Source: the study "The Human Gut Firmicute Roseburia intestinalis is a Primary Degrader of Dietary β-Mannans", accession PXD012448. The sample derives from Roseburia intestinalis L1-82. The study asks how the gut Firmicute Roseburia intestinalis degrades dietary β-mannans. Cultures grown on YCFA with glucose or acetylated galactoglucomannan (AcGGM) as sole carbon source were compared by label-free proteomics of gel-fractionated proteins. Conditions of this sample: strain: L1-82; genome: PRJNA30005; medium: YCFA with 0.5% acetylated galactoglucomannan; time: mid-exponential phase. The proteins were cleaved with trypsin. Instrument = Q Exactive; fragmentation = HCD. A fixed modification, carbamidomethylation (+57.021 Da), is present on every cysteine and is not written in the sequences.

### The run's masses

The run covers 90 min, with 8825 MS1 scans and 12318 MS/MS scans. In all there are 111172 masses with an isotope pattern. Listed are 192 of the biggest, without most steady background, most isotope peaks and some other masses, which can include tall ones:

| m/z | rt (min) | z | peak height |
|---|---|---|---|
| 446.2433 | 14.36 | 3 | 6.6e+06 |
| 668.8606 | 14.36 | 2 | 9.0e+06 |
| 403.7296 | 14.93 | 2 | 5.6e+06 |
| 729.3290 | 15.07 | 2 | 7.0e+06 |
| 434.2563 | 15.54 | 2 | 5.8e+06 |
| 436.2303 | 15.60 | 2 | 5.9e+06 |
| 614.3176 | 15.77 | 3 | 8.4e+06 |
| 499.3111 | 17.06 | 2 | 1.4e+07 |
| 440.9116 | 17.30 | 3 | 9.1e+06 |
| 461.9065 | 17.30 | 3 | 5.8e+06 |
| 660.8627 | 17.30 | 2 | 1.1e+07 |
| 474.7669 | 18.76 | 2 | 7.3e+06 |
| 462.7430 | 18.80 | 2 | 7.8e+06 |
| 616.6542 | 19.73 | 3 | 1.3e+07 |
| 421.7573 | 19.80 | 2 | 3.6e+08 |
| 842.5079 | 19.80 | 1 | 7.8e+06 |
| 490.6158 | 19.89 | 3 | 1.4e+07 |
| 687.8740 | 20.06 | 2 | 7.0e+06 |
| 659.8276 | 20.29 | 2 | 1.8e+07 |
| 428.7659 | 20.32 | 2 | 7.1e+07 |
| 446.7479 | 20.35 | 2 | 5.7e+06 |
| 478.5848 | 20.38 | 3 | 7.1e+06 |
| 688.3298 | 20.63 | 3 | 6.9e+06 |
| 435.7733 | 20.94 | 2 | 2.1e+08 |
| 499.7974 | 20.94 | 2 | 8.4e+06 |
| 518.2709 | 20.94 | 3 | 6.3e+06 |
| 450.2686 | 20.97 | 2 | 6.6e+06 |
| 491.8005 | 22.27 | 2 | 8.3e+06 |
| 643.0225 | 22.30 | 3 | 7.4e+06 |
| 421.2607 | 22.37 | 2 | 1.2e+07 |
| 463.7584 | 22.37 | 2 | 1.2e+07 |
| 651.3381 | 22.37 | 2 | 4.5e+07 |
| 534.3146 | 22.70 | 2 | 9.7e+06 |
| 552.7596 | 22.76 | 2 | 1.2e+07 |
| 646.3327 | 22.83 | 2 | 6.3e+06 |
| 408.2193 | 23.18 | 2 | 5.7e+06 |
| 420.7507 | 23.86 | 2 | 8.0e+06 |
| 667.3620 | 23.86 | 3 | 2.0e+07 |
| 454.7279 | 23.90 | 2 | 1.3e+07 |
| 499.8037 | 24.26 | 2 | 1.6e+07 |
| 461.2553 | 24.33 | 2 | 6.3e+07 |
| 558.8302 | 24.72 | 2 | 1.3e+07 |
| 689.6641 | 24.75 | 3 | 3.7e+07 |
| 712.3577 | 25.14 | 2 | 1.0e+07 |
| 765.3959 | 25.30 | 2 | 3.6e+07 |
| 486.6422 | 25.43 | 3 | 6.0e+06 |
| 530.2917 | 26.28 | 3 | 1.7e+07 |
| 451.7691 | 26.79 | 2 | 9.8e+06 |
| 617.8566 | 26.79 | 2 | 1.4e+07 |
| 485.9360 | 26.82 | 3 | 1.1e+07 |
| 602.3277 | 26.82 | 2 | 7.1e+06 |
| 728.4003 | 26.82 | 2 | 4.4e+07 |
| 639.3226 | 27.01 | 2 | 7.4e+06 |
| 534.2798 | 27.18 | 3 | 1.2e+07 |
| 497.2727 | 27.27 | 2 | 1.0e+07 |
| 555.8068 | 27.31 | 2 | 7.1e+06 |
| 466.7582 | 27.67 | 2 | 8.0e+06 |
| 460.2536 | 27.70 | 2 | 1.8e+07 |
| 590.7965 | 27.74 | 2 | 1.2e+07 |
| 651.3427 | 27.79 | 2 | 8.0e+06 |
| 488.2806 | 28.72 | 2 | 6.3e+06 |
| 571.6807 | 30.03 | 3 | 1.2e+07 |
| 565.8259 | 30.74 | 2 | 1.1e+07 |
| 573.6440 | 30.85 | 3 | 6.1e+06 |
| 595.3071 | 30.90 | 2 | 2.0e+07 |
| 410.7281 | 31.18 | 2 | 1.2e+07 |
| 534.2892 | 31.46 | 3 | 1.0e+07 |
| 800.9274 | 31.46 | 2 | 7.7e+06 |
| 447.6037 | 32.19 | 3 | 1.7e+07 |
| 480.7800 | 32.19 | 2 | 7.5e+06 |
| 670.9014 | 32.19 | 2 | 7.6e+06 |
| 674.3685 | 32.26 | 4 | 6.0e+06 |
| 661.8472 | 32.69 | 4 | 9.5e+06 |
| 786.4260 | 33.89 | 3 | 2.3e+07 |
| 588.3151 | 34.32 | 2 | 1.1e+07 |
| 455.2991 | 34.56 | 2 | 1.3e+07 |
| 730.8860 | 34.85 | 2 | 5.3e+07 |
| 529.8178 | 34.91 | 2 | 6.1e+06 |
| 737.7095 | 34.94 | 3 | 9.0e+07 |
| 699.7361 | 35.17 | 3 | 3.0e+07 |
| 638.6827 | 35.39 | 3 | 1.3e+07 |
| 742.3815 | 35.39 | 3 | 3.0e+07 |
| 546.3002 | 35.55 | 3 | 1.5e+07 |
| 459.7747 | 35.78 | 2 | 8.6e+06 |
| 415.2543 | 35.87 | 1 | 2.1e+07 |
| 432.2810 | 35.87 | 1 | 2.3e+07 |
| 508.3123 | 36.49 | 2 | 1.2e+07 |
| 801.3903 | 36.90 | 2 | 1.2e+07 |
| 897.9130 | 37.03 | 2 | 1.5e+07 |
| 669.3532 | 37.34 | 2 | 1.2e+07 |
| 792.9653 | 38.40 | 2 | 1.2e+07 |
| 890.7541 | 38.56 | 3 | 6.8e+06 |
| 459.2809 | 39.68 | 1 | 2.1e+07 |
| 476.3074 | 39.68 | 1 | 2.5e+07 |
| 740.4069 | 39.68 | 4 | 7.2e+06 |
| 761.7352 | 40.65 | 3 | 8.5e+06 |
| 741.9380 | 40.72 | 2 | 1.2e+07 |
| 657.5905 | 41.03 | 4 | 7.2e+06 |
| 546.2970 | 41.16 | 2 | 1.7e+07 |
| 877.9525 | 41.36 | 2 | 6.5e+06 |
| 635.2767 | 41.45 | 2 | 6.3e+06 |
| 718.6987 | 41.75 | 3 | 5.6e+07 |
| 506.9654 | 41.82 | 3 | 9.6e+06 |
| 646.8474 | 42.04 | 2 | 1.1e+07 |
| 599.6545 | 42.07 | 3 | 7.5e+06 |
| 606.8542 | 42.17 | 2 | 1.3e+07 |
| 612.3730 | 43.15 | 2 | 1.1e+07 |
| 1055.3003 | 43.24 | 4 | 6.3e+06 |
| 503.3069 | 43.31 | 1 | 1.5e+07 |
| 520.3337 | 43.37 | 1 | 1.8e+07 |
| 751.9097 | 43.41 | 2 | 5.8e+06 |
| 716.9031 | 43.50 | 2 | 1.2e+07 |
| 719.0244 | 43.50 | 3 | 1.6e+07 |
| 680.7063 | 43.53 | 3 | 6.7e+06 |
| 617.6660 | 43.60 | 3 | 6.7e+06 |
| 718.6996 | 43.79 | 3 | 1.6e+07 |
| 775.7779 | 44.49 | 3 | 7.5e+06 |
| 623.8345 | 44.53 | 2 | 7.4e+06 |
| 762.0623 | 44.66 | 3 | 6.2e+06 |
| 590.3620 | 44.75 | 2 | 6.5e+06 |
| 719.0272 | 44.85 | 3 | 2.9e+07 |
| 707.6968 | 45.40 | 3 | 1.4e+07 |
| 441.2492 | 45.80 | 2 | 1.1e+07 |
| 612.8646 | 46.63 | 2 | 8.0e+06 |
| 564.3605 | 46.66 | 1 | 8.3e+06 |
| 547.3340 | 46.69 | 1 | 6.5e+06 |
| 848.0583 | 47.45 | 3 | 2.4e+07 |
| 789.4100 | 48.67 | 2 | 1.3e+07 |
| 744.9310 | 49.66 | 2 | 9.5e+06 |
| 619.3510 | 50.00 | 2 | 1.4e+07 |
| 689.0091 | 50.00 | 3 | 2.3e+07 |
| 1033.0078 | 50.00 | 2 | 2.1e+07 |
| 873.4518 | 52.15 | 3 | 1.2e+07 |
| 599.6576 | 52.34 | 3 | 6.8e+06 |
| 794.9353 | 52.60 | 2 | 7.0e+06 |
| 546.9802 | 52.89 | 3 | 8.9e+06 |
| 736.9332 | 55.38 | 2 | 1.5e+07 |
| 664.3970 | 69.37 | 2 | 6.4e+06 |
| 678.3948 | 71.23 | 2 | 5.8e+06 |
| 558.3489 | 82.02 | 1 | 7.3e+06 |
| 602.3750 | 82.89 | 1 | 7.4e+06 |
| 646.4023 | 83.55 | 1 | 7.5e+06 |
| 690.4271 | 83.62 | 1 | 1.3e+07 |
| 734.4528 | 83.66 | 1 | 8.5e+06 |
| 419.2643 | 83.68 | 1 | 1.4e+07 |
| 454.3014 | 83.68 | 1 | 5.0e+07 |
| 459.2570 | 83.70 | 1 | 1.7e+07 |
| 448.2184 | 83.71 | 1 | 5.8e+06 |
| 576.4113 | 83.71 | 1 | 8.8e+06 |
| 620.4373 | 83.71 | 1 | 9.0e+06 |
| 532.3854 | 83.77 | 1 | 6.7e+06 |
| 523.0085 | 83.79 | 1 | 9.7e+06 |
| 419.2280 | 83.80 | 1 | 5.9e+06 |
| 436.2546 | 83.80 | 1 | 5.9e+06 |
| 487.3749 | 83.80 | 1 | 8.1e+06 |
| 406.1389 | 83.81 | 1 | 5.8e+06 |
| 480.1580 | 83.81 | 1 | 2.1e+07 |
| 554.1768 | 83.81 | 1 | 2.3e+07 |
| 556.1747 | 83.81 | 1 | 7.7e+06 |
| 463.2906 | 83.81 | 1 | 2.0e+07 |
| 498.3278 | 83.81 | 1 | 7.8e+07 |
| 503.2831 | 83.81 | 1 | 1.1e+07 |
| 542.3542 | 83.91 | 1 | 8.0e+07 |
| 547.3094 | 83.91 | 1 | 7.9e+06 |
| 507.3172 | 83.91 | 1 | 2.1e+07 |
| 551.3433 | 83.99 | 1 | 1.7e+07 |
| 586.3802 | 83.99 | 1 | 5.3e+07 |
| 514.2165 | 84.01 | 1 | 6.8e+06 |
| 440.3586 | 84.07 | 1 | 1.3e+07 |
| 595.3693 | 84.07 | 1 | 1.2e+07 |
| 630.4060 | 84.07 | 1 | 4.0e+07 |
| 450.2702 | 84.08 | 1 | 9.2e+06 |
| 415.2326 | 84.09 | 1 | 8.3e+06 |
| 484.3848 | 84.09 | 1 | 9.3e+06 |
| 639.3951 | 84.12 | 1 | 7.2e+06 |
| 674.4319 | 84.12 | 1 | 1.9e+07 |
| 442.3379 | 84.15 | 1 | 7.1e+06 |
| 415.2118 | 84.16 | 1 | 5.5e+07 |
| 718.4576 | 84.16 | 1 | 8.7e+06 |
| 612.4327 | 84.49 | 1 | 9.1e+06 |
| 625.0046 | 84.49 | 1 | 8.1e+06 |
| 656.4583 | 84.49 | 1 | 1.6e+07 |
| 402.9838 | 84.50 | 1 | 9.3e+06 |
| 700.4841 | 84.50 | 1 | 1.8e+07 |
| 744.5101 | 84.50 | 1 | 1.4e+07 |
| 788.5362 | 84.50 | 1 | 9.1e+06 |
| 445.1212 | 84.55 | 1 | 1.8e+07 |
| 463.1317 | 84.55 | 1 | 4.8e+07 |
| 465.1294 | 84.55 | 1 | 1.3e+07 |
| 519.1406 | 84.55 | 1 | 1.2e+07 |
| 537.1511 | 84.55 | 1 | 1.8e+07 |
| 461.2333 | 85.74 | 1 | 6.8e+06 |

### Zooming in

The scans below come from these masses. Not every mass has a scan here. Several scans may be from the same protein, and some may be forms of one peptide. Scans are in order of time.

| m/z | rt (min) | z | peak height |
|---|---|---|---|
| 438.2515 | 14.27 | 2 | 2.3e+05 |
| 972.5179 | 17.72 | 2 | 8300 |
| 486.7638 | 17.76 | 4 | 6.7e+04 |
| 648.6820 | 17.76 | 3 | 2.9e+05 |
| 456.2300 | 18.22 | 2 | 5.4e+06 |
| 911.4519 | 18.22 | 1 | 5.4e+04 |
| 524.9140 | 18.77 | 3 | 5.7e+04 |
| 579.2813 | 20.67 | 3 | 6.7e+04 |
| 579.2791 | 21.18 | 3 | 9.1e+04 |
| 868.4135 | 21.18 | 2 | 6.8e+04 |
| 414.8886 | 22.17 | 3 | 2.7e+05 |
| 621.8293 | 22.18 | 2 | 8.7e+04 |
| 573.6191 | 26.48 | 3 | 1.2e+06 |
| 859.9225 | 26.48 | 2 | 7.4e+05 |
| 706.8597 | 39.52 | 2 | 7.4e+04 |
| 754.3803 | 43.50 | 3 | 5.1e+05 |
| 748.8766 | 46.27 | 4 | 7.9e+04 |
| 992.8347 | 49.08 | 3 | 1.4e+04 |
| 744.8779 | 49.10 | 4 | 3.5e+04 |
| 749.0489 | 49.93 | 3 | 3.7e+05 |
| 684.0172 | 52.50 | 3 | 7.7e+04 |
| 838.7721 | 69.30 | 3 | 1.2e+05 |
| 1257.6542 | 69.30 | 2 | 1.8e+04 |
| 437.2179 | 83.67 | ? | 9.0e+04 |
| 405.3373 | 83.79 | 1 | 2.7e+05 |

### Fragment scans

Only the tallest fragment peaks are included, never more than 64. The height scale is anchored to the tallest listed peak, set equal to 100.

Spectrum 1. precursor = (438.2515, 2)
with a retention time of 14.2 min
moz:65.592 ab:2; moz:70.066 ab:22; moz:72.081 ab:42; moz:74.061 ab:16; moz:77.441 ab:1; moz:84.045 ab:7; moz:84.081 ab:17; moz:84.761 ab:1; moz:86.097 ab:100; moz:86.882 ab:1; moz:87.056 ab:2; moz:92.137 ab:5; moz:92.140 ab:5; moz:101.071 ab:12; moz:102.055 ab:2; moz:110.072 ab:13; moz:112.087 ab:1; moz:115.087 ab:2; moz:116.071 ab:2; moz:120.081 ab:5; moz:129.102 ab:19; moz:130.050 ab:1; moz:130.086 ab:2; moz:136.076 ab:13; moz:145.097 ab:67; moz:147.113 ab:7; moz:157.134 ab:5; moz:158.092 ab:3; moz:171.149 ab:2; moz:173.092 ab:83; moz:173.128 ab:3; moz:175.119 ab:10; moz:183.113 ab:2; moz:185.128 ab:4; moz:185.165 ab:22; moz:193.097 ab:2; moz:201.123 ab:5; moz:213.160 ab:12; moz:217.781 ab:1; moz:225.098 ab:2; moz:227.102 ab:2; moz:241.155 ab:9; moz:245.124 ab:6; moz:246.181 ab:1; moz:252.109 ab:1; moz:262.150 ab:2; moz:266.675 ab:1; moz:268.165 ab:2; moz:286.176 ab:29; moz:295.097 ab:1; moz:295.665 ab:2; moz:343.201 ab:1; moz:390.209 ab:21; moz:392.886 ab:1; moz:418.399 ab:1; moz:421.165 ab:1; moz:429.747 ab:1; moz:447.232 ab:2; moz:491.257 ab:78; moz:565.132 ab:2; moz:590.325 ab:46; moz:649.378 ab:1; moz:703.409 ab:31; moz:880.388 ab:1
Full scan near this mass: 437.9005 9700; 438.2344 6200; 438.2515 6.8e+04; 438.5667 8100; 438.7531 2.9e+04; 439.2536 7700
Top hit: TALVTGASR [99%]
From: 3-oxoacyl-[acyl-carrier-protein] reductase (fabG, C7G5L0)
Peak assignments: 72.081 imm. V, 74.061 a1+, 86.097 imm. L/I, 112.087 imm. R-NH3, 145.097 a2+, 157.134 int AL-CO, 158.092 y1-NH3+, 173.092 b2+, 173.128 int VT-CO, 175.119 y1+, 183.113 int VT-H2O, 185.128 int AL, 185.165 int LV-CO, 201.123 int VT, 213.160 int LV, 245.124 y2-NH3+, 262.150 y2+, 268.165 b3-H2O+, 286.176 b3+, 295.665 y6++, 343.201 y7-H2O++, 390.209 y4+, 491.257 y5+, 590.325 y6+, 703.409 y7+

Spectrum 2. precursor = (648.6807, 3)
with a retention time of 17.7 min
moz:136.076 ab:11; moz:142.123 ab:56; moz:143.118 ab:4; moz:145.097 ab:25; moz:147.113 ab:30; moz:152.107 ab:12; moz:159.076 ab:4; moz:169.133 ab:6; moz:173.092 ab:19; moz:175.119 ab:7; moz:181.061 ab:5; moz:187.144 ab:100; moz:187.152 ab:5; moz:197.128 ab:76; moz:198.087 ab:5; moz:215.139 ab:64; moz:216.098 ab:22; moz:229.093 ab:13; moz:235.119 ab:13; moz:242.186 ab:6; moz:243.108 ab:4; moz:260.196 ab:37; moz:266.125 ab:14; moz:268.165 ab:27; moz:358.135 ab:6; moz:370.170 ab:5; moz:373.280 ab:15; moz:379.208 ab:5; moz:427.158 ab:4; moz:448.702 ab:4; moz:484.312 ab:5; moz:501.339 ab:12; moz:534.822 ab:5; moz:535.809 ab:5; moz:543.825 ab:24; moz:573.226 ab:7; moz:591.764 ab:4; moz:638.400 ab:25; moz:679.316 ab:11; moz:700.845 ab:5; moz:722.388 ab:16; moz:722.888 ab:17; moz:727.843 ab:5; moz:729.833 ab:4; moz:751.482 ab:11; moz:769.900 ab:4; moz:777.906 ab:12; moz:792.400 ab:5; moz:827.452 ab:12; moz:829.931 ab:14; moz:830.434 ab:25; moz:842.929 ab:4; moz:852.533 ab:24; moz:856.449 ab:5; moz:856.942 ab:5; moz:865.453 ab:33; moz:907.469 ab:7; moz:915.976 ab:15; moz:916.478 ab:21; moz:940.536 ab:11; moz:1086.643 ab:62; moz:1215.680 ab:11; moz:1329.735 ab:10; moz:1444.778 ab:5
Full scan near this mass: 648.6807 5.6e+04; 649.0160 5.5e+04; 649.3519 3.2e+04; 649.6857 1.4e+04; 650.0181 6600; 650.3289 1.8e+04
Top hit: ITASQNNEPHTLHQLLK [99%]
From: GNAT family acetyltransferase (RIL182_03542, C7GCW3)
Peak assignments: 145.097 int TA-CO, 147.113 y1+, 159.076 int AS, 173.092 int TA, 187.144 y3++, 197.128 b2-H2O+, 198.087 int SQ-H2O, 215.139 b2+, 216.098 int SQ, 229.093 int NN, 235.119 int PH, 242.186 y2-H2O+, 243.108 int QN, 260.196 y2+, 266.125 int HQ, 268.165 b3-H2O+, 358.135 int NNE, 373.280 y3+, 379.208 int LHQ, 484.312 y4-NH3+, 501.339 y4+, 534.822 y9-H2O++, 543.825 y9++, 638.400 y5+, 722.388 y12++, 722.888 y12++ M+1, 751.482 y6+, 777.906 y13-NH3++, 829.931 y14++, 830.434 y14++ M+1, 842.929 b15++, 852.533 y7+, 856.449 y15-H2O++, 856.942 y15-NH3++, 865.453 y15++, 907.469 y16-NH3++, 915.976 y16++, 916.478 y16++ M+1, 1086.643 y9+, 1215.680 y10+, 1329.735 y11+

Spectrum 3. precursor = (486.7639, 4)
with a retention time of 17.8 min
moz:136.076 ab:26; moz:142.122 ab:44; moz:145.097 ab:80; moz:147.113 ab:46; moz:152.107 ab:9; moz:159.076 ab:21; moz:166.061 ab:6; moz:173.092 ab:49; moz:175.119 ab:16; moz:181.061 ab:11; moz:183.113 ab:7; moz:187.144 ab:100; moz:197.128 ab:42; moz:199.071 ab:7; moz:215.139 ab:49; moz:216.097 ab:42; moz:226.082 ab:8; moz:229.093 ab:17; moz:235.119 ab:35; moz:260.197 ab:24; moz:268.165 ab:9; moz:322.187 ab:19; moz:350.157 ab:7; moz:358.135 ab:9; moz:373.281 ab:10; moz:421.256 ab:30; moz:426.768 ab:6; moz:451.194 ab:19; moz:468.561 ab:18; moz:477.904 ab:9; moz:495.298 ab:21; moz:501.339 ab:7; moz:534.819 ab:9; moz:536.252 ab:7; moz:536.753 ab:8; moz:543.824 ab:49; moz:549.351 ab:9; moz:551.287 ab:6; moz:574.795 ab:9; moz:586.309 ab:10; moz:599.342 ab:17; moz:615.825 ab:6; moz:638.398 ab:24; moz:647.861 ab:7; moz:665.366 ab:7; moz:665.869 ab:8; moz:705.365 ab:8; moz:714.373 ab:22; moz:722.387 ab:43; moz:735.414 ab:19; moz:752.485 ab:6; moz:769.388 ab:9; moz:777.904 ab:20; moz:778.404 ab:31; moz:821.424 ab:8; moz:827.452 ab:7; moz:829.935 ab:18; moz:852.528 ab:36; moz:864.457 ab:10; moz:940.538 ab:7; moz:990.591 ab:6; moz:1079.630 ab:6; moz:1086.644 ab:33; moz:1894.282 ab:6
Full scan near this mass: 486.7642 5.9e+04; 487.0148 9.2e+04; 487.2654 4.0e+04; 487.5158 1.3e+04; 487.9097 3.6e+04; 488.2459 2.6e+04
Same neutral mass as scan 2, in a different charge state and at about the same time. Shared peaks include scan 2's y3++, y4+, y5+, y7+, y9+, y9++, y12++ and y14++.
Top hit: ITASQNNEPHTLHQLLK [99%]
From: GNAT family acetyltransferase (RIL182_03542, C7GCW3)
Peak assignments: 145.097 int TA-CO, 147.113 y1+, 159.076 int AS, 173.092 int TA, 187.144 y3++, 197.128 b2-H2O+, 215.139 b2+, 216.097 int SQ, 229.093 int NN, 235.119 int PH, 260.197 y2+, 268.165 b3-H2O+, 358.135 int NNE, 373.281 y3+, 426.768 y7++, 495.298 y8++, 501.339 y4+, 534.819 y9-H2O++, 543.824 y9++, 586.309 int PHTLH, 599.342 y10-H2O++, 638.398 y5+, 665.366 y11++, 665.869 y11++ M+1, 722.387 y12++, 777.904 y13-NH3++, 778.404 y13-NH3++ M+1, 821.424 y14-NH3++, 829.935 y14++, 852.528 y7+, 1086.644 y9+

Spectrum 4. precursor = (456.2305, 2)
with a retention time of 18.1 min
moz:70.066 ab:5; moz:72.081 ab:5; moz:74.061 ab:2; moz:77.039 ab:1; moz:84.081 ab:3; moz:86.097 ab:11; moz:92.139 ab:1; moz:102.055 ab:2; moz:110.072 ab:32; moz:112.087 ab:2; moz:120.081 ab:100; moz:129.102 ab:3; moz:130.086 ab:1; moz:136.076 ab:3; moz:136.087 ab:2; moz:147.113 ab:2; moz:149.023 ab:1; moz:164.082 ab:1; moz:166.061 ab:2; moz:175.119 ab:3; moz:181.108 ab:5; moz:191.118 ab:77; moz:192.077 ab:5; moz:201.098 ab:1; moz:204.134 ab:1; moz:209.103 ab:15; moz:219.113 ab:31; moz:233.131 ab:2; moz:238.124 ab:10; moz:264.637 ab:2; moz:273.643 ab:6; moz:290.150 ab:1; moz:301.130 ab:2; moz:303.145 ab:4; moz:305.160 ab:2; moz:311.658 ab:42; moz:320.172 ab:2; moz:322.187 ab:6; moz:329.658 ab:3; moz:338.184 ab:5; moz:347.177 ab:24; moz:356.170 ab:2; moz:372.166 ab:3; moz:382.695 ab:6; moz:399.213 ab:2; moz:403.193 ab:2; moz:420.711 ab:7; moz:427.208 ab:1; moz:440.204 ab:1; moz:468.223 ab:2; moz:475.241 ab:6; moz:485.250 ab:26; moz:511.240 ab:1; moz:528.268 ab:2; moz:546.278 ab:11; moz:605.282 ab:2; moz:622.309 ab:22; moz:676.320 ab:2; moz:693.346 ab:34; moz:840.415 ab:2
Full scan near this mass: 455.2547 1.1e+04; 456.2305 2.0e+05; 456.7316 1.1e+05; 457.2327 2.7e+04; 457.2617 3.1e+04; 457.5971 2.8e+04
Top hit: AFAHYRF [99%]
From: Small ribosomal subunit protein uS7 (rpsG, C7GG89)
Peak assignments: 110.072 imm. H, 112.087 imm. R-NH3, 120.081 imm. F, 136.076 imm. Y, 181.108 int AH-CO, 191.118 a2+, 209.103 int AH, 219.113 b2+, 290.150 b3+, 301.130 int HY, 303.145 y4-NH3++, 305.160 y2-NH3+, 311.658 y4++, 320.172 int YR, 322.187 y2+, 347.177 y5++, 356.170 int FAH, 372.166 int AHY, 399.213 a4+, 420.711 y6++, 427.208 b4+, 468.223 y3-NH3+, 485.250 y3+, 528.268 int AHYR, 605.282 y4-NH3+, 622.309 y4+, 676.320 y5-NH3+, 693.346 y5+, 840.415 y6+

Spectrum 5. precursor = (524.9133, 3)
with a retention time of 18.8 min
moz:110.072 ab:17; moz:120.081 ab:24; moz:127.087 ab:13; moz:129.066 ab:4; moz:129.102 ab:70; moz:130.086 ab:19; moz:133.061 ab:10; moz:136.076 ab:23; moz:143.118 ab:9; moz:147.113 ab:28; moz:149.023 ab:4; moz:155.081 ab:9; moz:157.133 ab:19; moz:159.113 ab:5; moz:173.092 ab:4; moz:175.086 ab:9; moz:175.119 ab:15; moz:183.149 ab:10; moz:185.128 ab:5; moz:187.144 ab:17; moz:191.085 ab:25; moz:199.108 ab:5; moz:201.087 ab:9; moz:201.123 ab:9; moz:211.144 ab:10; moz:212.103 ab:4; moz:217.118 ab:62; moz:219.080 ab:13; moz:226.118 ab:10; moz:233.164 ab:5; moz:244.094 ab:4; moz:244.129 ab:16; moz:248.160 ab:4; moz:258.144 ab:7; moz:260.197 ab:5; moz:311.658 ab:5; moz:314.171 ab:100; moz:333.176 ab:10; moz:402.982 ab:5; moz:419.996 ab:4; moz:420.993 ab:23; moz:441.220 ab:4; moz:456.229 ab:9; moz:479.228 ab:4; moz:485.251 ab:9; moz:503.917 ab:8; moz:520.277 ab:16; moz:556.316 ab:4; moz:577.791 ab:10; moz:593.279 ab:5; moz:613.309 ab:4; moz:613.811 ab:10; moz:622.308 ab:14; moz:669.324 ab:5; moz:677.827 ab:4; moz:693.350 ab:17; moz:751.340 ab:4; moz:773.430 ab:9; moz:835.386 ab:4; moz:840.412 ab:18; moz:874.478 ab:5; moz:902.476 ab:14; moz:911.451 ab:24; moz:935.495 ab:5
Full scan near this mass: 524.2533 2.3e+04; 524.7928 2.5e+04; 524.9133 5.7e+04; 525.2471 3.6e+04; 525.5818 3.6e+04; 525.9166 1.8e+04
Compared with scan 4, this peptide measures about 661.27 Da heavier. Recurring here: that scan's y3+, y4+, y4++, y5+ and y6+. Shifted by that mass, divided by the ion's charge: that scan's y5++ to 677.827 (y11++ here).
Top hit: M[Oxidation]AEAN[Deamidated]KAFAHYRF [98%]
From: Small ribosomal subunit protein uS7 (rpsG, C7GG89)
Peak assignments: 110.072 imm. H, 120.081 imm. F, 136.076 imm. Y, 155.081 b2-CH4SO+, 191.085 a2+, 219.080 b2+, 311.658 y4++, 456.229 y7++, 485.251 y3+, 520.277 y8++, 577.791 y9++, 613.309 y10++, 622.308 y4+, 669.324 b7-CH4SO+, 677.827 y11++, 693.350 y5+, 840.412 y6+, 911.451 y7+

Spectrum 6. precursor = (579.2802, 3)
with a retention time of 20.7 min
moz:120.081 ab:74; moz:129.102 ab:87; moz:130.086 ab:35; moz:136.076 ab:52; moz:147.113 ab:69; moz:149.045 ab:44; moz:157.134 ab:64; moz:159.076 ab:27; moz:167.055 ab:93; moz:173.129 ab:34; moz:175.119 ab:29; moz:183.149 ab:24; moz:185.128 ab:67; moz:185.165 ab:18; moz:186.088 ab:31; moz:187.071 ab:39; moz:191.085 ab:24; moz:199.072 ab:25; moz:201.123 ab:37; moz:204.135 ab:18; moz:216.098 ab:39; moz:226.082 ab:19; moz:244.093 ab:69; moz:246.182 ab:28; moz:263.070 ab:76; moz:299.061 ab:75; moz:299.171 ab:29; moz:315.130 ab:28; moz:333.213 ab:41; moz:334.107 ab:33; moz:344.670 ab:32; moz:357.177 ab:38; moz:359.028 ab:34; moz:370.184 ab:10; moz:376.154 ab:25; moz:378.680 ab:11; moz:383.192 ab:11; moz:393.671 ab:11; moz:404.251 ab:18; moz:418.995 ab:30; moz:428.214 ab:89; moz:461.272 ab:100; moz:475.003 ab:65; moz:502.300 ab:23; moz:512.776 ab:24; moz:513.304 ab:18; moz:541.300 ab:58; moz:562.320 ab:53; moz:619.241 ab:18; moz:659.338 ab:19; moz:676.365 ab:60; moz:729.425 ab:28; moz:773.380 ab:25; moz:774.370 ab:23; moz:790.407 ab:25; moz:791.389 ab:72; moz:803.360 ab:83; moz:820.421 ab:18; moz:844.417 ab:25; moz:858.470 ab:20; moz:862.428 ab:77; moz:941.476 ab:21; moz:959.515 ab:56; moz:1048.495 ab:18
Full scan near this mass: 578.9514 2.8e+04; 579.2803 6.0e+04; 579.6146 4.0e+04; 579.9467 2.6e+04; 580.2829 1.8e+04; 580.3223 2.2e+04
Top hit: LANEIM[Oxidation]DAAN[Deamidated]NTGASVK [95%]
From: Small ribosomal subunit protein uS7 (rpsG, C7GG89)
Peak assignments: 129.102 y1-H2O+, 130.086 y1-NH3+, 147.113 y1+, 157.134 a2+, 159.076 int TG, 185.128 b2+, 186.088 int AN, 187.071 int DA, 216.098 int NT, 226.082 int NE-H2O, 244.093 int NE, 246.182 y2+, 263.070 int M[Oxidation]D, 299.171 b3+, 315.130 int ANE, 333.213 y3+, 334.107 int M[Oxidation]DA, 357.177 int NEI, 376.154 int IM[Oxidation]D, 404.251 y4+, 428.214 b4+, 461.272 y5+, 513.304 a5+, 541.300 b5+, 562.320 y6+, 659.338 y7-NH3+, 676.365 y7+, 773.380 y8-H2O+, 774.370 y8-NH3+, 791.389 y8+, 803.360 b7+, 844.417 y9-H2O+, 862.428 y9+, 1048.495 y11+

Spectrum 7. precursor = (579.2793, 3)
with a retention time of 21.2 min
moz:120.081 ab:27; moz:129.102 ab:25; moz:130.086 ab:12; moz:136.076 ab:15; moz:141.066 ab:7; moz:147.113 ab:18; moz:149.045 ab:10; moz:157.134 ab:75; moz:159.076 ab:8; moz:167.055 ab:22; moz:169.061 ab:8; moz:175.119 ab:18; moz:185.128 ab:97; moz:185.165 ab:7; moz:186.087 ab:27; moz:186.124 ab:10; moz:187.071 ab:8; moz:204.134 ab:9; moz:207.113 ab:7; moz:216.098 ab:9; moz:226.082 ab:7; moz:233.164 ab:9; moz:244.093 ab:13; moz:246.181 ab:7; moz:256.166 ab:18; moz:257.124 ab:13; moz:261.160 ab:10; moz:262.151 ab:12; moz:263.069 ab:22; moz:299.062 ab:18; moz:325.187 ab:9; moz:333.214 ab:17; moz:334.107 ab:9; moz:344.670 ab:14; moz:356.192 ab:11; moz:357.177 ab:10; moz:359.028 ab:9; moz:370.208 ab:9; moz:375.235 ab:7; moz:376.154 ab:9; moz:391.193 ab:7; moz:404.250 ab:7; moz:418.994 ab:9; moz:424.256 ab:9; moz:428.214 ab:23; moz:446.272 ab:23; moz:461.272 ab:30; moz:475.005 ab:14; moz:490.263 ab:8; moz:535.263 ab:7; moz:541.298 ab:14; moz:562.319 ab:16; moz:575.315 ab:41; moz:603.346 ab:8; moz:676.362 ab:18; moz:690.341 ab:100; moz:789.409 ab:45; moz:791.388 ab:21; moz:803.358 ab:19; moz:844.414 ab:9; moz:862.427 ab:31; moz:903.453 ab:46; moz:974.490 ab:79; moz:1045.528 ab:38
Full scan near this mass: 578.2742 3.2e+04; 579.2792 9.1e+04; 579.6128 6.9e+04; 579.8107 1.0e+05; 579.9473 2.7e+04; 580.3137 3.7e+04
Same precursor as scan 6. Shared peaks include scan 6's y2+, y3+, y4+, y5+, y6+, y7+, y8+ and y9+.
Top hit: LANEIM[Oxidation]DAAN[Deamidated]NTGASVK [98%]
From: Small ribosomal subunit protein uS7 (rpsG, C7GG89)
Peak assignments: 129.102 y1-H2O+, 130.086 y1-NH3+, 147.113 y1+, 157.134 a2+, 185.128 b2+, 216.098 int GAS, 246.181 y2+, 333.214 y3+, 334.107 int M[Oxidation]DA, 357.177 int NEI, 376.154 int IM[Oxidation]D, 404.250 y4+, 428.214 b4+, 461.272 y5+, 541.298 b5+, 562.319 y6+, 676.362 y7+, 791.388 y8+, 803.358 b7+, 844.414 y9-H2O+, 862.427 y9+

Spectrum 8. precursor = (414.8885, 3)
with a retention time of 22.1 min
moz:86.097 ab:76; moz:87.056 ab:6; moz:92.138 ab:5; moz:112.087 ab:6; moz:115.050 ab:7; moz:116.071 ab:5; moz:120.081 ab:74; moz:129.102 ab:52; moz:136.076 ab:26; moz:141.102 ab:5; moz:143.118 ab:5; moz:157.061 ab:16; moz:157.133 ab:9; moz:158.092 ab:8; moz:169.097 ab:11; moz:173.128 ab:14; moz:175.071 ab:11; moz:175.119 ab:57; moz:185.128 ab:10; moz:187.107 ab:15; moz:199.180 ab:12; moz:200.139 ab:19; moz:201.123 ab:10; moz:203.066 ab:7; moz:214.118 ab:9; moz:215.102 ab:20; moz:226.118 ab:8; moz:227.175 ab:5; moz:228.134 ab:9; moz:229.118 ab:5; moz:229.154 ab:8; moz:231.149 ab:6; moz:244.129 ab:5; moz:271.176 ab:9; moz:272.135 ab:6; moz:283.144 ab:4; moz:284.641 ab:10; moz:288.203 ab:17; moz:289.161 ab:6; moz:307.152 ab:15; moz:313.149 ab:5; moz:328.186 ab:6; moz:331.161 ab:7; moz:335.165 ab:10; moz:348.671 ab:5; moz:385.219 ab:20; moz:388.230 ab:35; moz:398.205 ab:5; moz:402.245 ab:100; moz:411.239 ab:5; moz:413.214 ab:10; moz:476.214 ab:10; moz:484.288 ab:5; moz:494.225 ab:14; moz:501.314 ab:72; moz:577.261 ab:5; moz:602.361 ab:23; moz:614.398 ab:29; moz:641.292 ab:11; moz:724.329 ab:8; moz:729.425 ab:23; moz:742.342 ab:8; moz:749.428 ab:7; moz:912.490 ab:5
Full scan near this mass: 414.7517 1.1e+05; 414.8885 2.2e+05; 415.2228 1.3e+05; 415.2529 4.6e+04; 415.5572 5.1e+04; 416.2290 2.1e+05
Top hit: SDKYFTVNIR [99%]
From: GNAT family acetyltransferase (RIL182_03542, C7GCW3)
Peak assignments: 86.097 imm. L/I, 87.056 imm. N, 112.087 imm. R-NH3, 120.081 imm. F, 136.076 imm. Y, 158.092 y1-NH3+, 173.128 int TV-CO, 175.071 a2+, 175.119 y1+, 200.139 int NI-CO, 201.123 int TV, 203.066 b2+, 214.118 int VN, 228.134 int NI, 244.129 int DK, 271.176 y2-NH3+, 288.203 y2+, 313.149 b3-H2O+, 331.161 b3+, 385.219 y3-NH3+, 402.245 y3+, 476.214 b4-H2O+, 484.288 y4-NH3+, 494.225 b4+, 501.314 y4+, 602.361 y5+, 641.292 b5+, 724.329 b6-H2O+, 742.342 b6+, 749.428 y6+, 912.490 y7+
Probable second peptide in the scan: VDLIVNR [z=2] - 215.102 b2+, 289.161 y2+, 328.186 b3+, 388.230 y3+, 614.398 y5+, 729.425 y6+

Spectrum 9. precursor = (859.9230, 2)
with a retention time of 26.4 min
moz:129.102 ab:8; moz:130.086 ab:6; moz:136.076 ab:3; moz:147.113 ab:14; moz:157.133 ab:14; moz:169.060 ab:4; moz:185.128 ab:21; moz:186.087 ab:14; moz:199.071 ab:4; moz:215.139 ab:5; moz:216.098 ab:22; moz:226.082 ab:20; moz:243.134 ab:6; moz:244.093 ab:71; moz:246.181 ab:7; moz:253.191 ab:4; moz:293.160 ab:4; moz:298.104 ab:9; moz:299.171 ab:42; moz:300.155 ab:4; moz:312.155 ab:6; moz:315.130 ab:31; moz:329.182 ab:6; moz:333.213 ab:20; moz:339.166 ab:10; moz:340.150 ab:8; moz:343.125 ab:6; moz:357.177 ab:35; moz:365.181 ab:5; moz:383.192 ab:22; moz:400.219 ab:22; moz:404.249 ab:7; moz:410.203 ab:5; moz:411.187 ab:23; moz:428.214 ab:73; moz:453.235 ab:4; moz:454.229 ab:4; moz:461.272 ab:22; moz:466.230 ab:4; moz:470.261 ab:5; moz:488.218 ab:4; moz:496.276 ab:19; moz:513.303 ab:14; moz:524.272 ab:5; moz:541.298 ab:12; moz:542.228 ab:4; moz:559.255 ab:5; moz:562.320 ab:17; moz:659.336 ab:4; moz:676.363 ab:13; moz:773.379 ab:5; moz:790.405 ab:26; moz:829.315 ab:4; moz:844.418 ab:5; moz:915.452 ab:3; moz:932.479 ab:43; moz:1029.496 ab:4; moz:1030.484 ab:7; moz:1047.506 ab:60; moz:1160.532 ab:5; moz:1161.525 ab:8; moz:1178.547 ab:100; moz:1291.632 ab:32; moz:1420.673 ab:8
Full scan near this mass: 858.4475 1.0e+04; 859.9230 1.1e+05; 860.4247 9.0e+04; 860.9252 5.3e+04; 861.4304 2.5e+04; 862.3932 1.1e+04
Relative to scan 7, this peptide measures about 16.98 Da lighter. Shared peaks include scan 7's b5+, y1+, y2+, y3+, y4+, y5+, y6+ and y7+.
Top hit: LANEIMDAANNTGASVK [99%]
From: Small ribosomal subunit protein uS7 (rpsG, C7GG89)
Peak assignments: 129.102 y1-H2O+, 130.086 y1-NH3+, 147.113 y1+, 157.133 a2+, 185.128 b2+, 186.087 int AN, 215.139 int EI-CO, 216.098 int NT, 226.082 int NE-H2O, 243.134 int EI, 244.093 int NE, 246.181 y2+, 299.171 b3+, 315.130 int ANE, 333.213 y3+, 339.166 int NEI-H2O, 357.177 int NEI, 400.219 a4+, 404.249 y4+, 410.203 b4-H2O+, 411.187 b4-NH3+, 428.214 b4+, 461.272 y5+, 488.218 int NEIM, 513.303 a5+, 524.272 b5-NH3+, 541.298 b5+, 562.320 y6+, 659.336 y7-NH3+, 676.363 y7+, 773.379 y8-NH3+, 790.405 y8+, 844.418 y9-NH3+, 915.452 y10-NH3+, 932.479 y10+, 1029.496 y11-H2O+, 1030.484 y11-NH3+, 1047.506 y11+, 1160.532 y12-H2O+, 1161.525 y12-NH3+, 1178.547 y12+, 1291.632 y13+, 1420.673 y14+

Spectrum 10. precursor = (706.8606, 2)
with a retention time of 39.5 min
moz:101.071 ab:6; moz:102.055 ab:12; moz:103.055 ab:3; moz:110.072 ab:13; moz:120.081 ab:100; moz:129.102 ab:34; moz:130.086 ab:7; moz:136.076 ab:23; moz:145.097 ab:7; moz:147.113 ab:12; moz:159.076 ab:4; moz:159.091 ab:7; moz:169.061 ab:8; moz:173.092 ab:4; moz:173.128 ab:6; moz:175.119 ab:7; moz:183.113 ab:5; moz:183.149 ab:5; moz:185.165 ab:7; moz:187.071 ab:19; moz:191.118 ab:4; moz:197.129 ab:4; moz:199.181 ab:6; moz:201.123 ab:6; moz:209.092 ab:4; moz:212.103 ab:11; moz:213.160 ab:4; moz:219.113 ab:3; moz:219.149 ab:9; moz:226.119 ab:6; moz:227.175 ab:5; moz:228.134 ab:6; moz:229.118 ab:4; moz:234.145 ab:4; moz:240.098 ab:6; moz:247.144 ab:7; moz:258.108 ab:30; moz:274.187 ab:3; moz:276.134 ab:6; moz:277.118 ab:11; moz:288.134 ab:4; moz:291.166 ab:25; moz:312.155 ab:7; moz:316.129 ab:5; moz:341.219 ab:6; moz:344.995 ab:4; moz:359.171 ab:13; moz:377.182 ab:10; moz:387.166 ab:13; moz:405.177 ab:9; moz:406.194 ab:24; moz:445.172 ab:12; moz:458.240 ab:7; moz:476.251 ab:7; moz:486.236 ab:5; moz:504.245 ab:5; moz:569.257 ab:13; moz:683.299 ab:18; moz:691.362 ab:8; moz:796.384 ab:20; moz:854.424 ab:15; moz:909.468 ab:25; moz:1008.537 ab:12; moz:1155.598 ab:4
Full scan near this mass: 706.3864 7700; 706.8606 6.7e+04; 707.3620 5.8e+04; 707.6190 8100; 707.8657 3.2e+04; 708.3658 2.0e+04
Top hit: EGAFVIINYN[Deamidated]GSK [99%]
From: 3-oxoacyl-[acyl-carrier-protein] reductase (fabG, C7G5L0)
Peak assignments: 102.055 a1+, 120.081 imm. F, 129.102 y1-H2O+, 130.086 y1-NH3+, 136.076 imm. Y, 147.113 y1+, 159.076 a2+, 169.061 b2-H2O+, 185.165 int VI-CO, 187.071 b2+, 191.118 int AF-CO, 199.181 int II-CO, 213.160 int VI, 219.113 int AF, 219.149 int FV-CO, 227.175 int II, 228.134 int IN, 234.145 y2+, 240.098 b3-H2O+, 247.144 int FV, 258.108 b3+, 276.134 int GAF, 291.166 y3+, 341.219 int IIN, 377.182 a4+, 387.166 b4-H2O+, 405.177 b4+, 406.194 y4+, 476.251 a5+, 486.236 b5-H2O+, 504.245 b5+, 569.257 y5+, 683.299 y6+, 796.384 y7+, 909.468 y8+, 1008.537 y9+, 1155.598 y10+

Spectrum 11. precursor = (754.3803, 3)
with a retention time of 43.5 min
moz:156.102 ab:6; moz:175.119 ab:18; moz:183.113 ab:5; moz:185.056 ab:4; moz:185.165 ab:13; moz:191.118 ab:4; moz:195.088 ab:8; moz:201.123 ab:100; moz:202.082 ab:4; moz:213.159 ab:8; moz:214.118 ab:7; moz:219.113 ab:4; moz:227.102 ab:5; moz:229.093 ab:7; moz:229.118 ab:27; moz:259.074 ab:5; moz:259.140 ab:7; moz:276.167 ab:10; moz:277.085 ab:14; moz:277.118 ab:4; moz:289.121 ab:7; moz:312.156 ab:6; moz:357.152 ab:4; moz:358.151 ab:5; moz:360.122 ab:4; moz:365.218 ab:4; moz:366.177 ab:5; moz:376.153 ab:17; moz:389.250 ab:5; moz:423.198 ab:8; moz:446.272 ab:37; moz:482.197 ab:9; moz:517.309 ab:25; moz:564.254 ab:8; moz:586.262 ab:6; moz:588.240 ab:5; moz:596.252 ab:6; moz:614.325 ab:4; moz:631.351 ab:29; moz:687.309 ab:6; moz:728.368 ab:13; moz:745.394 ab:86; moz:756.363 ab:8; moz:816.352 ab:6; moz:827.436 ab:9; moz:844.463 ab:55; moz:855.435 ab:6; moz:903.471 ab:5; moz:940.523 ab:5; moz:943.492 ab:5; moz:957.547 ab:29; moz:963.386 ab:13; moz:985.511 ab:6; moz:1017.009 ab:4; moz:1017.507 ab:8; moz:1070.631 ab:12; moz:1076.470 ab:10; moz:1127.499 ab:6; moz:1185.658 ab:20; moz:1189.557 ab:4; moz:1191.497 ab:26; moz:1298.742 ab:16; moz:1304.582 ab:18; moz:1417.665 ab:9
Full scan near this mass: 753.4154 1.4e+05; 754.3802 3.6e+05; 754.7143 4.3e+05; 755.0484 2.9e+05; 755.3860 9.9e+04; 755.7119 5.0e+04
Top hit: DIM[Oxidation]ETYGHLDILVNNAGITR [99%]
From: 3-oxoacyl-[acyl-carrier-protein] reductase (fabG, C7G5L0)
Peak assignments: 175.119 y1+, 185.165 int LV-CO, 195.088 int GH, 201.123 a2+, 213.159 int LV, 214.118 int VN, 229.093 int NN, 229.118 b2+, 259.074 int M[Oxidation]E-H2O, 259.140 y2-NH3+, 276.167 y2+, 277.085 int M[Oxidation]E, 312.156 b3-CH4SO+, 357.152 int NNAG, 358.151 int YGH, 366.177 int HLD, 376.153 b3+, 389.250 y3+, 423.198 int GHLD, 446.272 y4+, 482.197 b8++, 517.309 y5+, 596.252 b10++, 614.325 y6-NH3+, 631.351 y6+, 728.368 y7-NH3+, 745.394 y7+, 827.436 y8-NH3+, 844.463 y8+, 940.523 y9-NH3+, 943.492 y17++, 957.547 y9+, 963.386 b8+, 1017.009 y18++, 1017.507 y18++ M+1, 1070.631 y10+, 1076.470 b9+, 1127.499 b10-CH4SO+, 1185.658 y11+, 1191.497 b10+, 1298.742 y12+, 1304.582 b11+, 1417.665 b12+

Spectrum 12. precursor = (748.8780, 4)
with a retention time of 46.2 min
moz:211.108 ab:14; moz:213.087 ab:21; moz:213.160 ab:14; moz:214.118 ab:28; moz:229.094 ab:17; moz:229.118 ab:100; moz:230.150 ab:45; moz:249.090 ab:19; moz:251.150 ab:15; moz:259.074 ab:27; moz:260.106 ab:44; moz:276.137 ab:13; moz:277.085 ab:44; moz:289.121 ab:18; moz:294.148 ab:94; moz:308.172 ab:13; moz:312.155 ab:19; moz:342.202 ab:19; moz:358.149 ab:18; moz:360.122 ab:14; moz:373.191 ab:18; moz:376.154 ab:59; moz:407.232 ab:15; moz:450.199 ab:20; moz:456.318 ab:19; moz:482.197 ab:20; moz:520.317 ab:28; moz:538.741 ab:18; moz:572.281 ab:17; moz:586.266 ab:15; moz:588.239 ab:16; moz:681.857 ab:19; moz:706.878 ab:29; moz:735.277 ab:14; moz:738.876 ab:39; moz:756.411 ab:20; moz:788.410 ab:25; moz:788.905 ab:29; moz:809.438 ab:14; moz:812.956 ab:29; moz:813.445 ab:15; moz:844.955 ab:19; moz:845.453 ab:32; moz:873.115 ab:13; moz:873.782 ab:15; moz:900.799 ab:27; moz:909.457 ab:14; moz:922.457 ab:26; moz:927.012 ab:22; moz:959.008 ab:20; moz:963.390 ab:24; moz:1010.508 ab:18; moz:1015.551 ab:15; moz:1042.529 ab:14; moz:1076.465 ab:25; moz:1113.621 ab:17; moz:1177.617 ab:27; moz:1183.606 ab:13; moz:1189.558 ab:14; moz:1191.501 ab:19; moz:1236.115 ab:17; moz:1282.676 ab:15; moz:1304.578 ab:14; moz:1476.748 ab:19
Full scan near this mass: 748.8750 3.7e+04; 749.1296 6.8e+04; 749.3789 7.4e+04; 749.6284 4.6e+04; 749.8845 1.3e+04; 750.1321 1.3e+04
Against scan 11, the neutral mass is about 731.36 Da heavier. Recurring here: that scan's b2+, b3+, b8+, b8++, b9+, b10+ and b11+. Moved by the same mass: scan 11's y4+ to 1177.617 (y10+ here), y7+ to 1476.748 (y13+ here).
Top hit: DIM[Oxidation]ETYGHLDILVNNAGITRDDLLM[Oxidation]K [99%]
From: 3-oxoacyl-[acyl-carrier-protein] reductase (fabG, C7G5L0)
Peak assignments: 211.108 b2-H2O+, 213.160 int LV, 214.118 int VN, 229.094 int NN, 229.118 b2+, 230.150 y2-CH4SO+, 249.090 int M[Oxidation]E-CO, 251.150 int HL, 259.074 int M[Oxidation]E-H2O, 276.137 y2-H2O+, 277.085 int M[Oxidation]E, 294.148 y2+, 308.172 int GHL, 312.155 b3-CH4SO+, 342.202 int LDI, 358.149 int YGH, 376.154 b3+, 407.232 y3+, 456.318 y4-CH4SO+, 482.197 b8++, 520.317 y4+, 538.741 b9++, 588.239 b5-H2O+, 681.857 y12++, 706.878 y13-CH4SO++, 738.876 y13++, 756.411 y14-CH4SO++, 788.410 y14++, 788.905 y14++ M+1, 812.956 y15-CH4SO++, 844.955 y15++, 845.453 y15++ M+1, 873.115 y23+++, 927.012 y17-CH4SO++, 959.008 y17++, 963.390 b8+, 1015.551 y18++, 1076.465 b9+, 1113.621 y10-CH4SO+, 1177.617 y10+, 1191.501 b10+, 1304.578 b11+, 1476.748 y13+

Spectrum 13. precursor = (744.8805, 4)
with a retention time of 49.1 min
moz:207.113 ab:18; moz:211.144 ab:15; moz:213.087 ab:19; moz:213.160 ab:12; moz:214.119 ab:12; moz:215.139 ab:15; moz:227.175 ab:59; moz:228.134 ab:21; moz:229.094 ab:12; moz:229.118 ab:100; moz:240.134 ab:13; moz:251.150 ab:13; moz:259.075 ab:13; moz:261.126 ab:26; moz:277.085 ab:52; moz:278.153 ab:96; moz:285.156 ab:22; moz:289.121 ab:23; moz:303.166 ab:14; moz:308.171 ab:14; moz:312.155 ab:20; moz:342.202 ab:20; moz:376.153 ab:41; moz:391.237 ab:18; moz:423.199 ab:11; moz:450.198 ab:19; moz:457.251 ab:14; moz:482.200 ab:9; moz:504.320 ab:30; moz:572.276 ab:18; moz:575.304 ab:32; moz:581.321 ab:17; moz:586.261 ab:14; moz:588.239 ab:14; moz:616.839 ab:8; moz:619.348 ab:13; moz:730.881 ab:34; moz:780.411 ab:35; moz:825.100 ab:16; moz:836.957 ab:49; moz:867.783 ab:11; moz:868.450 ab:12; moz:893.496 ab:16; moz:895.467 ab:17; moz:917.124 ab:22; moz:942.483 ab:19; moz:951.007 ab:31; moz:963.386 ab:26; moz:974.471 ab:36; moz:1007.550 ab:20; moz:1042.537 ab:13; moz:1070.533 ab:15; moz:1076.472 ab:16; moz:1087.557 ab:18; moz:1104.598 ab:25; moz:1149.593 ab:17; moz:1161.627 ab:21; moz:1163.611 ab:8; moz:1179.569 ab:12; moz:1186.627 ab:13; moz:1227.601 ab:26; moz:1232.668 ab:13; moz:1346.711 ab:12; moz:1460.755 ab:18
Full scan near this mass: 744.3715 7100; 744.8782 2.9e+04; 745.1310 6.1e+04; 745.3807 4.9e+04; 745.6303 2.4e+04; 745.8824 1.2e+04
Compared with scan 12, the neutral mass is about 15.99 Da lighter. The peaks in common include scan 12's b2+, b3+, b8+, b8++ and b9+. Shifted by that mass: scan 12's y2+ to 278.153, y3+ to 391.237, y4+ to 504.320, y10+ to 1161.627, y13+ to 1460.755.
Top hit: DIM[Oxidation]ETYGHLDILVNNAGITRDDLLMK [99%]
From: 3-oxoacyl-[acyl-carrier-protein] reductase (fabG, C7G5L0)
Peak assignments: 213.160 int LV, 214.119 int VN, 215.139 int IT, 227.175 int IL, 229.094 int NN, 229.118 b2+, 251.150 int HL, 259.075 int M[Oxidation]E-H2O, 261.126 y2-NH3+, 277.085 int M[Oxidation]E, 278.153 y2+, 308.171 int GHL, 312.155 b3-CH4SO+, 342.202 int LDI, 376.153 b3+, 391.237 y3+, 423.199 int GHLD, 482.200 b8++, 504.320 y4+, 581.321 y10++, 588.239 b5-H2O+, 616.839 y11++, 619.348 y5+, 730.881 y13++, 780.411 y14++, 836.957 y15++, 867.783 y23+++, 893.496 y16++, 951.007 y17++, 963.386 b8+, 1007.550 y18++, 1076.472 b9+, 1104.598 y9+, 1161.627 y10+, 1179.569 b21++, 1232.668 y11+, 1346.711 y12+, 1460.755 y13+

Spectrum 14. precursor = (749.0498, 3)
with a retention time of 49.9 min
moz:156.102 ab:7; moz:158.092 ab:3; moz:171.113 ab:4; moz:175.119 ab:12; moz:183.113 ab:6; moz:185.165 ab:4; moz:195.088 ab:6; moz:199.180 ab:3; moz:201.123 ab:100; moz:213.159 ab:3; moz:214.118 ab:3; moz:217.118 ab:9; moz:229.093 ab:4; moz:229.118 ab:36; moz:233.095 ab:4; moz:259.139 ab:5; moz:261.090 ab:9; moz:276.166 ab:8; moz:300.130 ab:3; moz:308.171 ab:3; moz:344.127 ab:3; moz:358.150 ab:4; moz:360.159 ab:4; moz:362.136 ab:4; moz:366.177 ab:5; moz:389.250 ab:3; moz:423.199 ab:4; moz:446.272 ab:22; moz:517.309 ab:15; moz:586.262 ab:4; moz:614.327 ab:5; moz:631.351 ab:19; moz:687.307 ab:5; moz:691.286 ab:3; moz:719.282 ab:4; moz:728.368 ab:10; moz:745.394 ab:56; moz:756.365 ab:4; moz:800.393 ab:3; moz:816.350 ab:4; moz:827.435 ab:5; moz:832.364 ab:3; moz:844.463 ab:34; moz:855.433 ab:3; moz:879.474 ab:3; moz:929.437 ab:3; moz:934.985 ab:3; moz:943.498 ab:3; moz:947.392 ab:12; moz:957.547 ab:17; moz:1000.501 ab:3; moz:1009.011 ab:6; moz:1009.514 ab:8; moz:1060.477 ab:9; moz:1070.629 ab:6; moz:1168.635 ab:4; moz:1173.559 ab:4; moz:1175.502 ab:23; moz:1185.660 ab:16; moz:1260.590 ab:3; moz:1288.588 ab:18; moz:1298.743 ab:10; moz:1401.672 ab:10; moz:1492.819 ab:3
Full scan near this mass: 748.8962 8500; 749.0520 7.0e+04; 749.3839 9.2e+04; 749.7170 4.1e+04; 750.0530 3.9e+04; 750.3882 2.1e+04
Against scan 11, this peptide measures about 15.99 Da lighter. Shared peaks include scan 11's y6+, y7+, y8+, y9+, y10+, y11+, y12+ and y17++. Moved by the same mass: that scan's b3+ to 360.159, b8+ to 947.392, b9+ to 1060.477, b10+ to 1175.502, b11+ to 1288.588.
Top hit: DIMETYGHLDILVNNAGITR [99%]
From: 3-oxoacyl-[acyl-carrier-protein] reductase (fabG, C7G5L0)
Peak assignments: 158.092 y1-NH3+, 171.113 int GI, 175.119 y1+, 185.165 int LV-CO, 195.088 int GH, 201.123 a2+, 213.159 int LV, 214.118 int VN, 229.093 int NN, 229.118 b2+, 233.095 int ME-CO, 259.139 y2-NH3+, 261.090 int ME, 276.166 y2+, 300.130 int NNA, 308.171 int GHL, 344.127 int MET-H2O, 358.150 int YGH, 360.159 b3+, 362.136 int MET, 366.177 int HLD, 389.250 y3+, 423.199 int GHLD, 446.272 y4+, 517.309 y5+, 614.327 y6-NH3+, 631.351 y6+, 728.368 y7-NH3+, 745.394 y7+, 827.435 y8-NH3+, 844.463 y8+, 934.985 y17-NH3++, 943.498 y17++, 947.392 b8+, 957.547 y9+, 1000.501 y18-NH3++, 1009.011 y18++, 1009.514 y18++ M+1, 1060.477 b9+, 1070.629 y10+, 1168.635 y11-NH3+, 1175.502 b10+, 1185.660 y11+, 1260.590 a11+, 1288.588 b11+, 1298.743 y12+, 1401.672 b12+, 1492.819 y14+

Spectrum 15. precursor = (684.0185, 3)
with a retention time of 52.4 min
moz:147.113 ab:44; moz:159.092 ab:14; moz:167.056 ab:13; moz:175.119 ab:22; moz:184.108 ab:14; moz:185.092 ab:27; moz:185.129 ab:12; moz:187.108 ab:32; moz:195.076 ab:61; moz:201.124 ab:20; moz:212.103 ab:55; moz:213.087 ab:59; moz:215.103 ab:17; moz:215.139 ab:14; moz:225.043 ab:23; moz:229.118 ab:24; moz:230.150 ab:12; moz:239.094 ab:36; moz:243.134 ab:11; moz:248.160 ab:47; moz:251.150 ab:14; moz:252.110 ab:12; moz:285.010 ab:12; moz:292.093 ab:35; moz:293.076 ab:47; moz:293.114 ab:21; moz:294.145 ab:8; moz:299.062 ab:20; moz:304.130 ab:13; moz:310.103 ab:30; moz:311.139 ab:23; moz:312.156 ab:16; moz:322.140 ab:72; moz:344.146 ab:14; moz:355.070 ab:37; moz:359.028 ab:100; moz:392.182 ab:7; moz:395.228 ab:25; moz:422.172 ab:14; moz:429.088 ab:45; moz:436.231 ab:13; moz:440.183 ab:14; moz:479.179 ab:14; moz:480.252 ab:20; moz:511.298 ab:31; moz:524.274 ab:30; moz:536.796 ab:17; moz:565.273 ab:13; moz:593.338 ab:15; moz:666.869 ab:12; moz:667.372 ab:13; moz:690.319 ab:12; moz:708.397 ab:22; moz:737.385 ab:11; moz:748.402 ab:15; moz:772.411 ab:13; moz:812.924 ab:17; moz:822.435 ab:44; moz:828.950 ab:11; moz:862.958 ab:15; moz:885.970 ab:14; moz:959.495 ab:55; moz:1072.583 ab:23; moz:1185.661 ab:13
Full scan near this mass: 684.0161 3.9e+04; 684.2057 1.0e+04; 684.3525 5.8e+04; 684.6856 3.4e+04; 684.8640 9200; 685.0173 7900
Top hit: NPDVEYFLLHNAIEFTK [99%]
From: GNAT family acetyltransferase (RIL182_03542, C7GCW3)
Peak assignments: 147.113 y1+, 184.108 a2+, 195.076 b2-NH3+, 212.103 b2+, 230.150 y2-H2O+, 248.160 y2+, 310.103 b3-NH3+, 312.156 int PDV, 344.146 int DVE, 392.182 int VEY, 395.228 y3+, 422.172 int EYF-H2O, 436.231 int LHNA, 440.183 int EYF, 480.252 y8++, 524.274 y4+, 536.796 y9++, 593.338 y10++, 666.869 y11++, 667.372 y11++ M+1, 708.397 y6+, 748.402 y12++, 812.924 y13++, 822.435 y7+, 959.495 y8+, 1072.583 y9+, 1185.661 y10+

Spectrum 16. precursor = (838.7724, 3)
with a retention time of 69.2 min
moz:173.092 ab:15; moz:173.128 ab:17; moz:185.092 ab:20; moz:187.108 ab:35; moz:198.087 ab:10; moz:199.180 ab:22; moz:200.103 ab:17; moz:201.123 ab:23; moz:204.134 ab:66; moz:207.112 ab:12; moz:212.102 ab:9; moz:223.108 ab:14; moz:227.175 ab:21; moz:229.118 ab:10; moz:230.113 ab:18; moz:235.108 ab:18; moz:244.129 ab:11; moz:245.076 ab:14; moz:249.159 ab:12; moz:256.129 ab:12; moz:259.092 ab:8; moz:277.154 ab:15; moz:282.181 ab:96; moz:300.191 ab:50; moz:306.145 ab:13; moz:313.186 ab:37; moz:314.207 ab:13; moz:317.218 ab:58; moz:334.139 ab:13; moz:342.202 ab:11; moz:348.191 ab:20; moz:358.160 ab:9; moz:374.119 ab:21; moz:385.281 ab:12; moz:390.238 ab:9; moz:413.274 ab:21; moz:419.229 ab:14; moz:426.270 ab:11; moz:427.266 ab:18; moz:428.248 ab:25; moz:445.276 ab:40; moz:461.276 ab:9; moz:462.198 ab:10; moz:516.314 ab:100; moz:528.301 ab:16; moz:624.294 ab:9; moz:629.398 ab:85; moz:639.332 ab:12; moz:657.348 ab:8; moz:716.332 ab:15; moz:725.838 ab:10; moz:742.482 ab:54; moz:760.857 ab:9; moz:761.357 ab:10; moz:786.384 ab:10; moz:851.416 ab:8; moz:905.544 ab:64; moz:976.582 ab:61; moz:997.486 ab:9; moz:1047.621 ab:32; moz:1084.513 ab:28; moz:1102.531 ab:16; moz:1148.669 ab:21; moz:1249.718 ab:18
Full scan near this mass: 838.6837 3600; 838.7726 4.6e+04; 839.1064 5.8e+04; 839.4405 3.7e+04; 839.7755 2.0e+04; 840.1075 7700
Top hit: VSILDEETQSYTTAAYLIAQLGK [99%]
From: GNAT family acetyltransferase (RIL182_03542, C7GCW3)
Peak assignments: 173.092 int TA, 173.128 int SI-CO, 187.108 b2+, 199.180 int IL-CO, 200.103 int AQ, 201.123 int SI, 204.134 y2+, 207.112 int AY-CO, 212.102 int TQ-H2O, 227.175 int IL, 229.118 int LD, 230.113 int TQ, 235.108 int AY, 244.129 int TAA, 245.076 int DE, 249.159 int YL-CO, 259.092 int EE, 277.154 int YL, 282.181 b3-H2O+, 300.191 b3+, 306.145 int AAY, 313.186 int IAQ, 314.207 int SIL, 317.218 y3+, 342.202 int ILD, 348.191 int AYL, 358.160 int LDE, 374.119 int DEE, 385.281 a4+, 390.238 int YLI, 413.274 b4+, 419.229 int AAYL, 426.270 int LIAQ, 427.266 y4-H2O+, 428.248 y4-NH3+, 445.276 y4+, 461.276 int AYLI, 516.314 y5+, 528.301 b5+, 629.398 y6+, 639.332 b6-H2O+, 657.348 b6+, 742.482 y7+, 786.384 b7+, 905.544 y8+, 976.582 y9+, 997.486 b9-H2O+, 1047.621 y10+, 1084.513 b10-H2O+, 1102.531 b10+, 1148.669 y11+, 1249.718 y12+

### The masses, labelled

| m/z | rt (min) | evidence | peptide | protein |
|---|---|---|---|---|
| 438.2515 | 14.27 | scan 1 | TALVTGASR | fabG |
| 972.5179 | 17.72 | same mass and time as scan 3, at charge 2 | ITASQNNEPHTLHQLLK | GNAT family acetyltransferase (C7GCW3) |
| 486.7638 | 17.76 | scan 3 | ITASQNNEPHTLHQLLK | GNAT family acetyltransferase (C7GCW3) |
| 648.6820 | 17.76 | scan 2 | ITASQNNEPHTLHQLLK | GNAT family acetyltransferase (C7GCW3) |
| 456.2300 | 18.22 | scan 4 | AFAHYRF | rpsG |
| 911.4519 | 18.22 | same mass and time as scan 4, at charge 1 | AFAHYRF | rpsG |
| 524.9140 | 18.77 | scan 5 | M[Oxidation]AEAN[Deamidated]KAFAHYRF | rpsG |
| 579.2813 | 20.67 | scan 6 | LANEIM[Oxidation]DAAN[Deamidated]NTGASVK | rpsG |
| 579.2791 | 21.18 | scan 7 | LANEIM[Oxidation]DAAN[Deamidated]NTGASVK | rpsG |
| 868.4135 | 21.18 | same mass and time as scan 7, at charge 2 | LANEIM[Oxidation]DAAN[Deamidated]NTGASVK | rpsG |
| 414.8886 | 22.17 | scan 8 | SDKYFTVNIR | GNAT family acetyltransferase (C7GCW3) |
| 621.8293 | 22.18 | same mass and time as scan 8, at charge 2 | SDKYFTVNIR | GNAT family acetyltransferase (C7GCW3) |
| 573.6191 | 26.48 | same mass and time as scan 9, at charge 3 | LANEIMDAANNTGASVK | rpsG |
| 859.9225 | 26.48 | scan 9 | LANEIMDAANNTGASVK | rpsG |
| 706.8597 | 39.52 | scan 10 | EGAFVIINYN[Deamidated]GSK | fabG |
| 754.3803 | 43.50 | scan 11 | DIM[Oxidation]ETYGHLDILVNNAGITR | fabG |
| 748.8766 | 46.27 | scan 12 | DIM[Oxidation]ETYGHLDILVNNAGITRDDLLM[Oxidation]K | fabG |
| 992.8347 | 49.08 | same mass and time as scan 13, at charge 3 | DIM[Oxidation]ETYGHLDILVNNAGITRDDLLMK | fabG |
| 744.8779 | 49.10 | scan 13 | DIM[Oxidation]ETYGHLDILVNNAGITRDDLLMK | fabG |
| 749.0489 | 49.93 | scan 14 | DIMETYGHLDILVNNAGITR | fabG |
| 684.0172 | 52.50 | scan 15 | NPDVEYFLLHNAIEFTK | GNAT family acetyltransferase (C7GCW3) |
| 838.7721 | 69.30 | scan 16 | VSILDEETQSYTTAAYLIAQLGK | GNAT family acetyltransferase (C7GCW3) |
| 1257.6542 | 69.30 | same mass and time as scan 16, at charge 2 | VSILDEETQSYTTAAYLIAQLGK | GNAT family acetyltransferase (C7GCW3) |
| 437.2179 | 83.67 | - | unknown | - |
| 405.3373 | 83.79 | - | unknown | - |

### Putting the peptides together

- Scans 1, 10, 11, 12, 13 and 14: 4 peptides of 3-oxoacyl-[acyl-carrier-protein] reductase (fabG, C7G5L0). These scans cover residues 6-14, 27-39 and 75-100 of its 246 residues.
- Scans 2, 3, 8, 15 and 16: 4 peptides of GNAT family acetyltransferase (RIL182_03542, C7GCW3). These scans cover residues 2-11, 39-55, 101-123 and 184-200 of its 202 residues.
- Scans 4, 5, 6, 7 and 9: 3 peptides of Small ribosomal subunit protein uS7 (rpsG, C7GG89). These scans cover residues 127-143 and 151-163 of its 163 residues.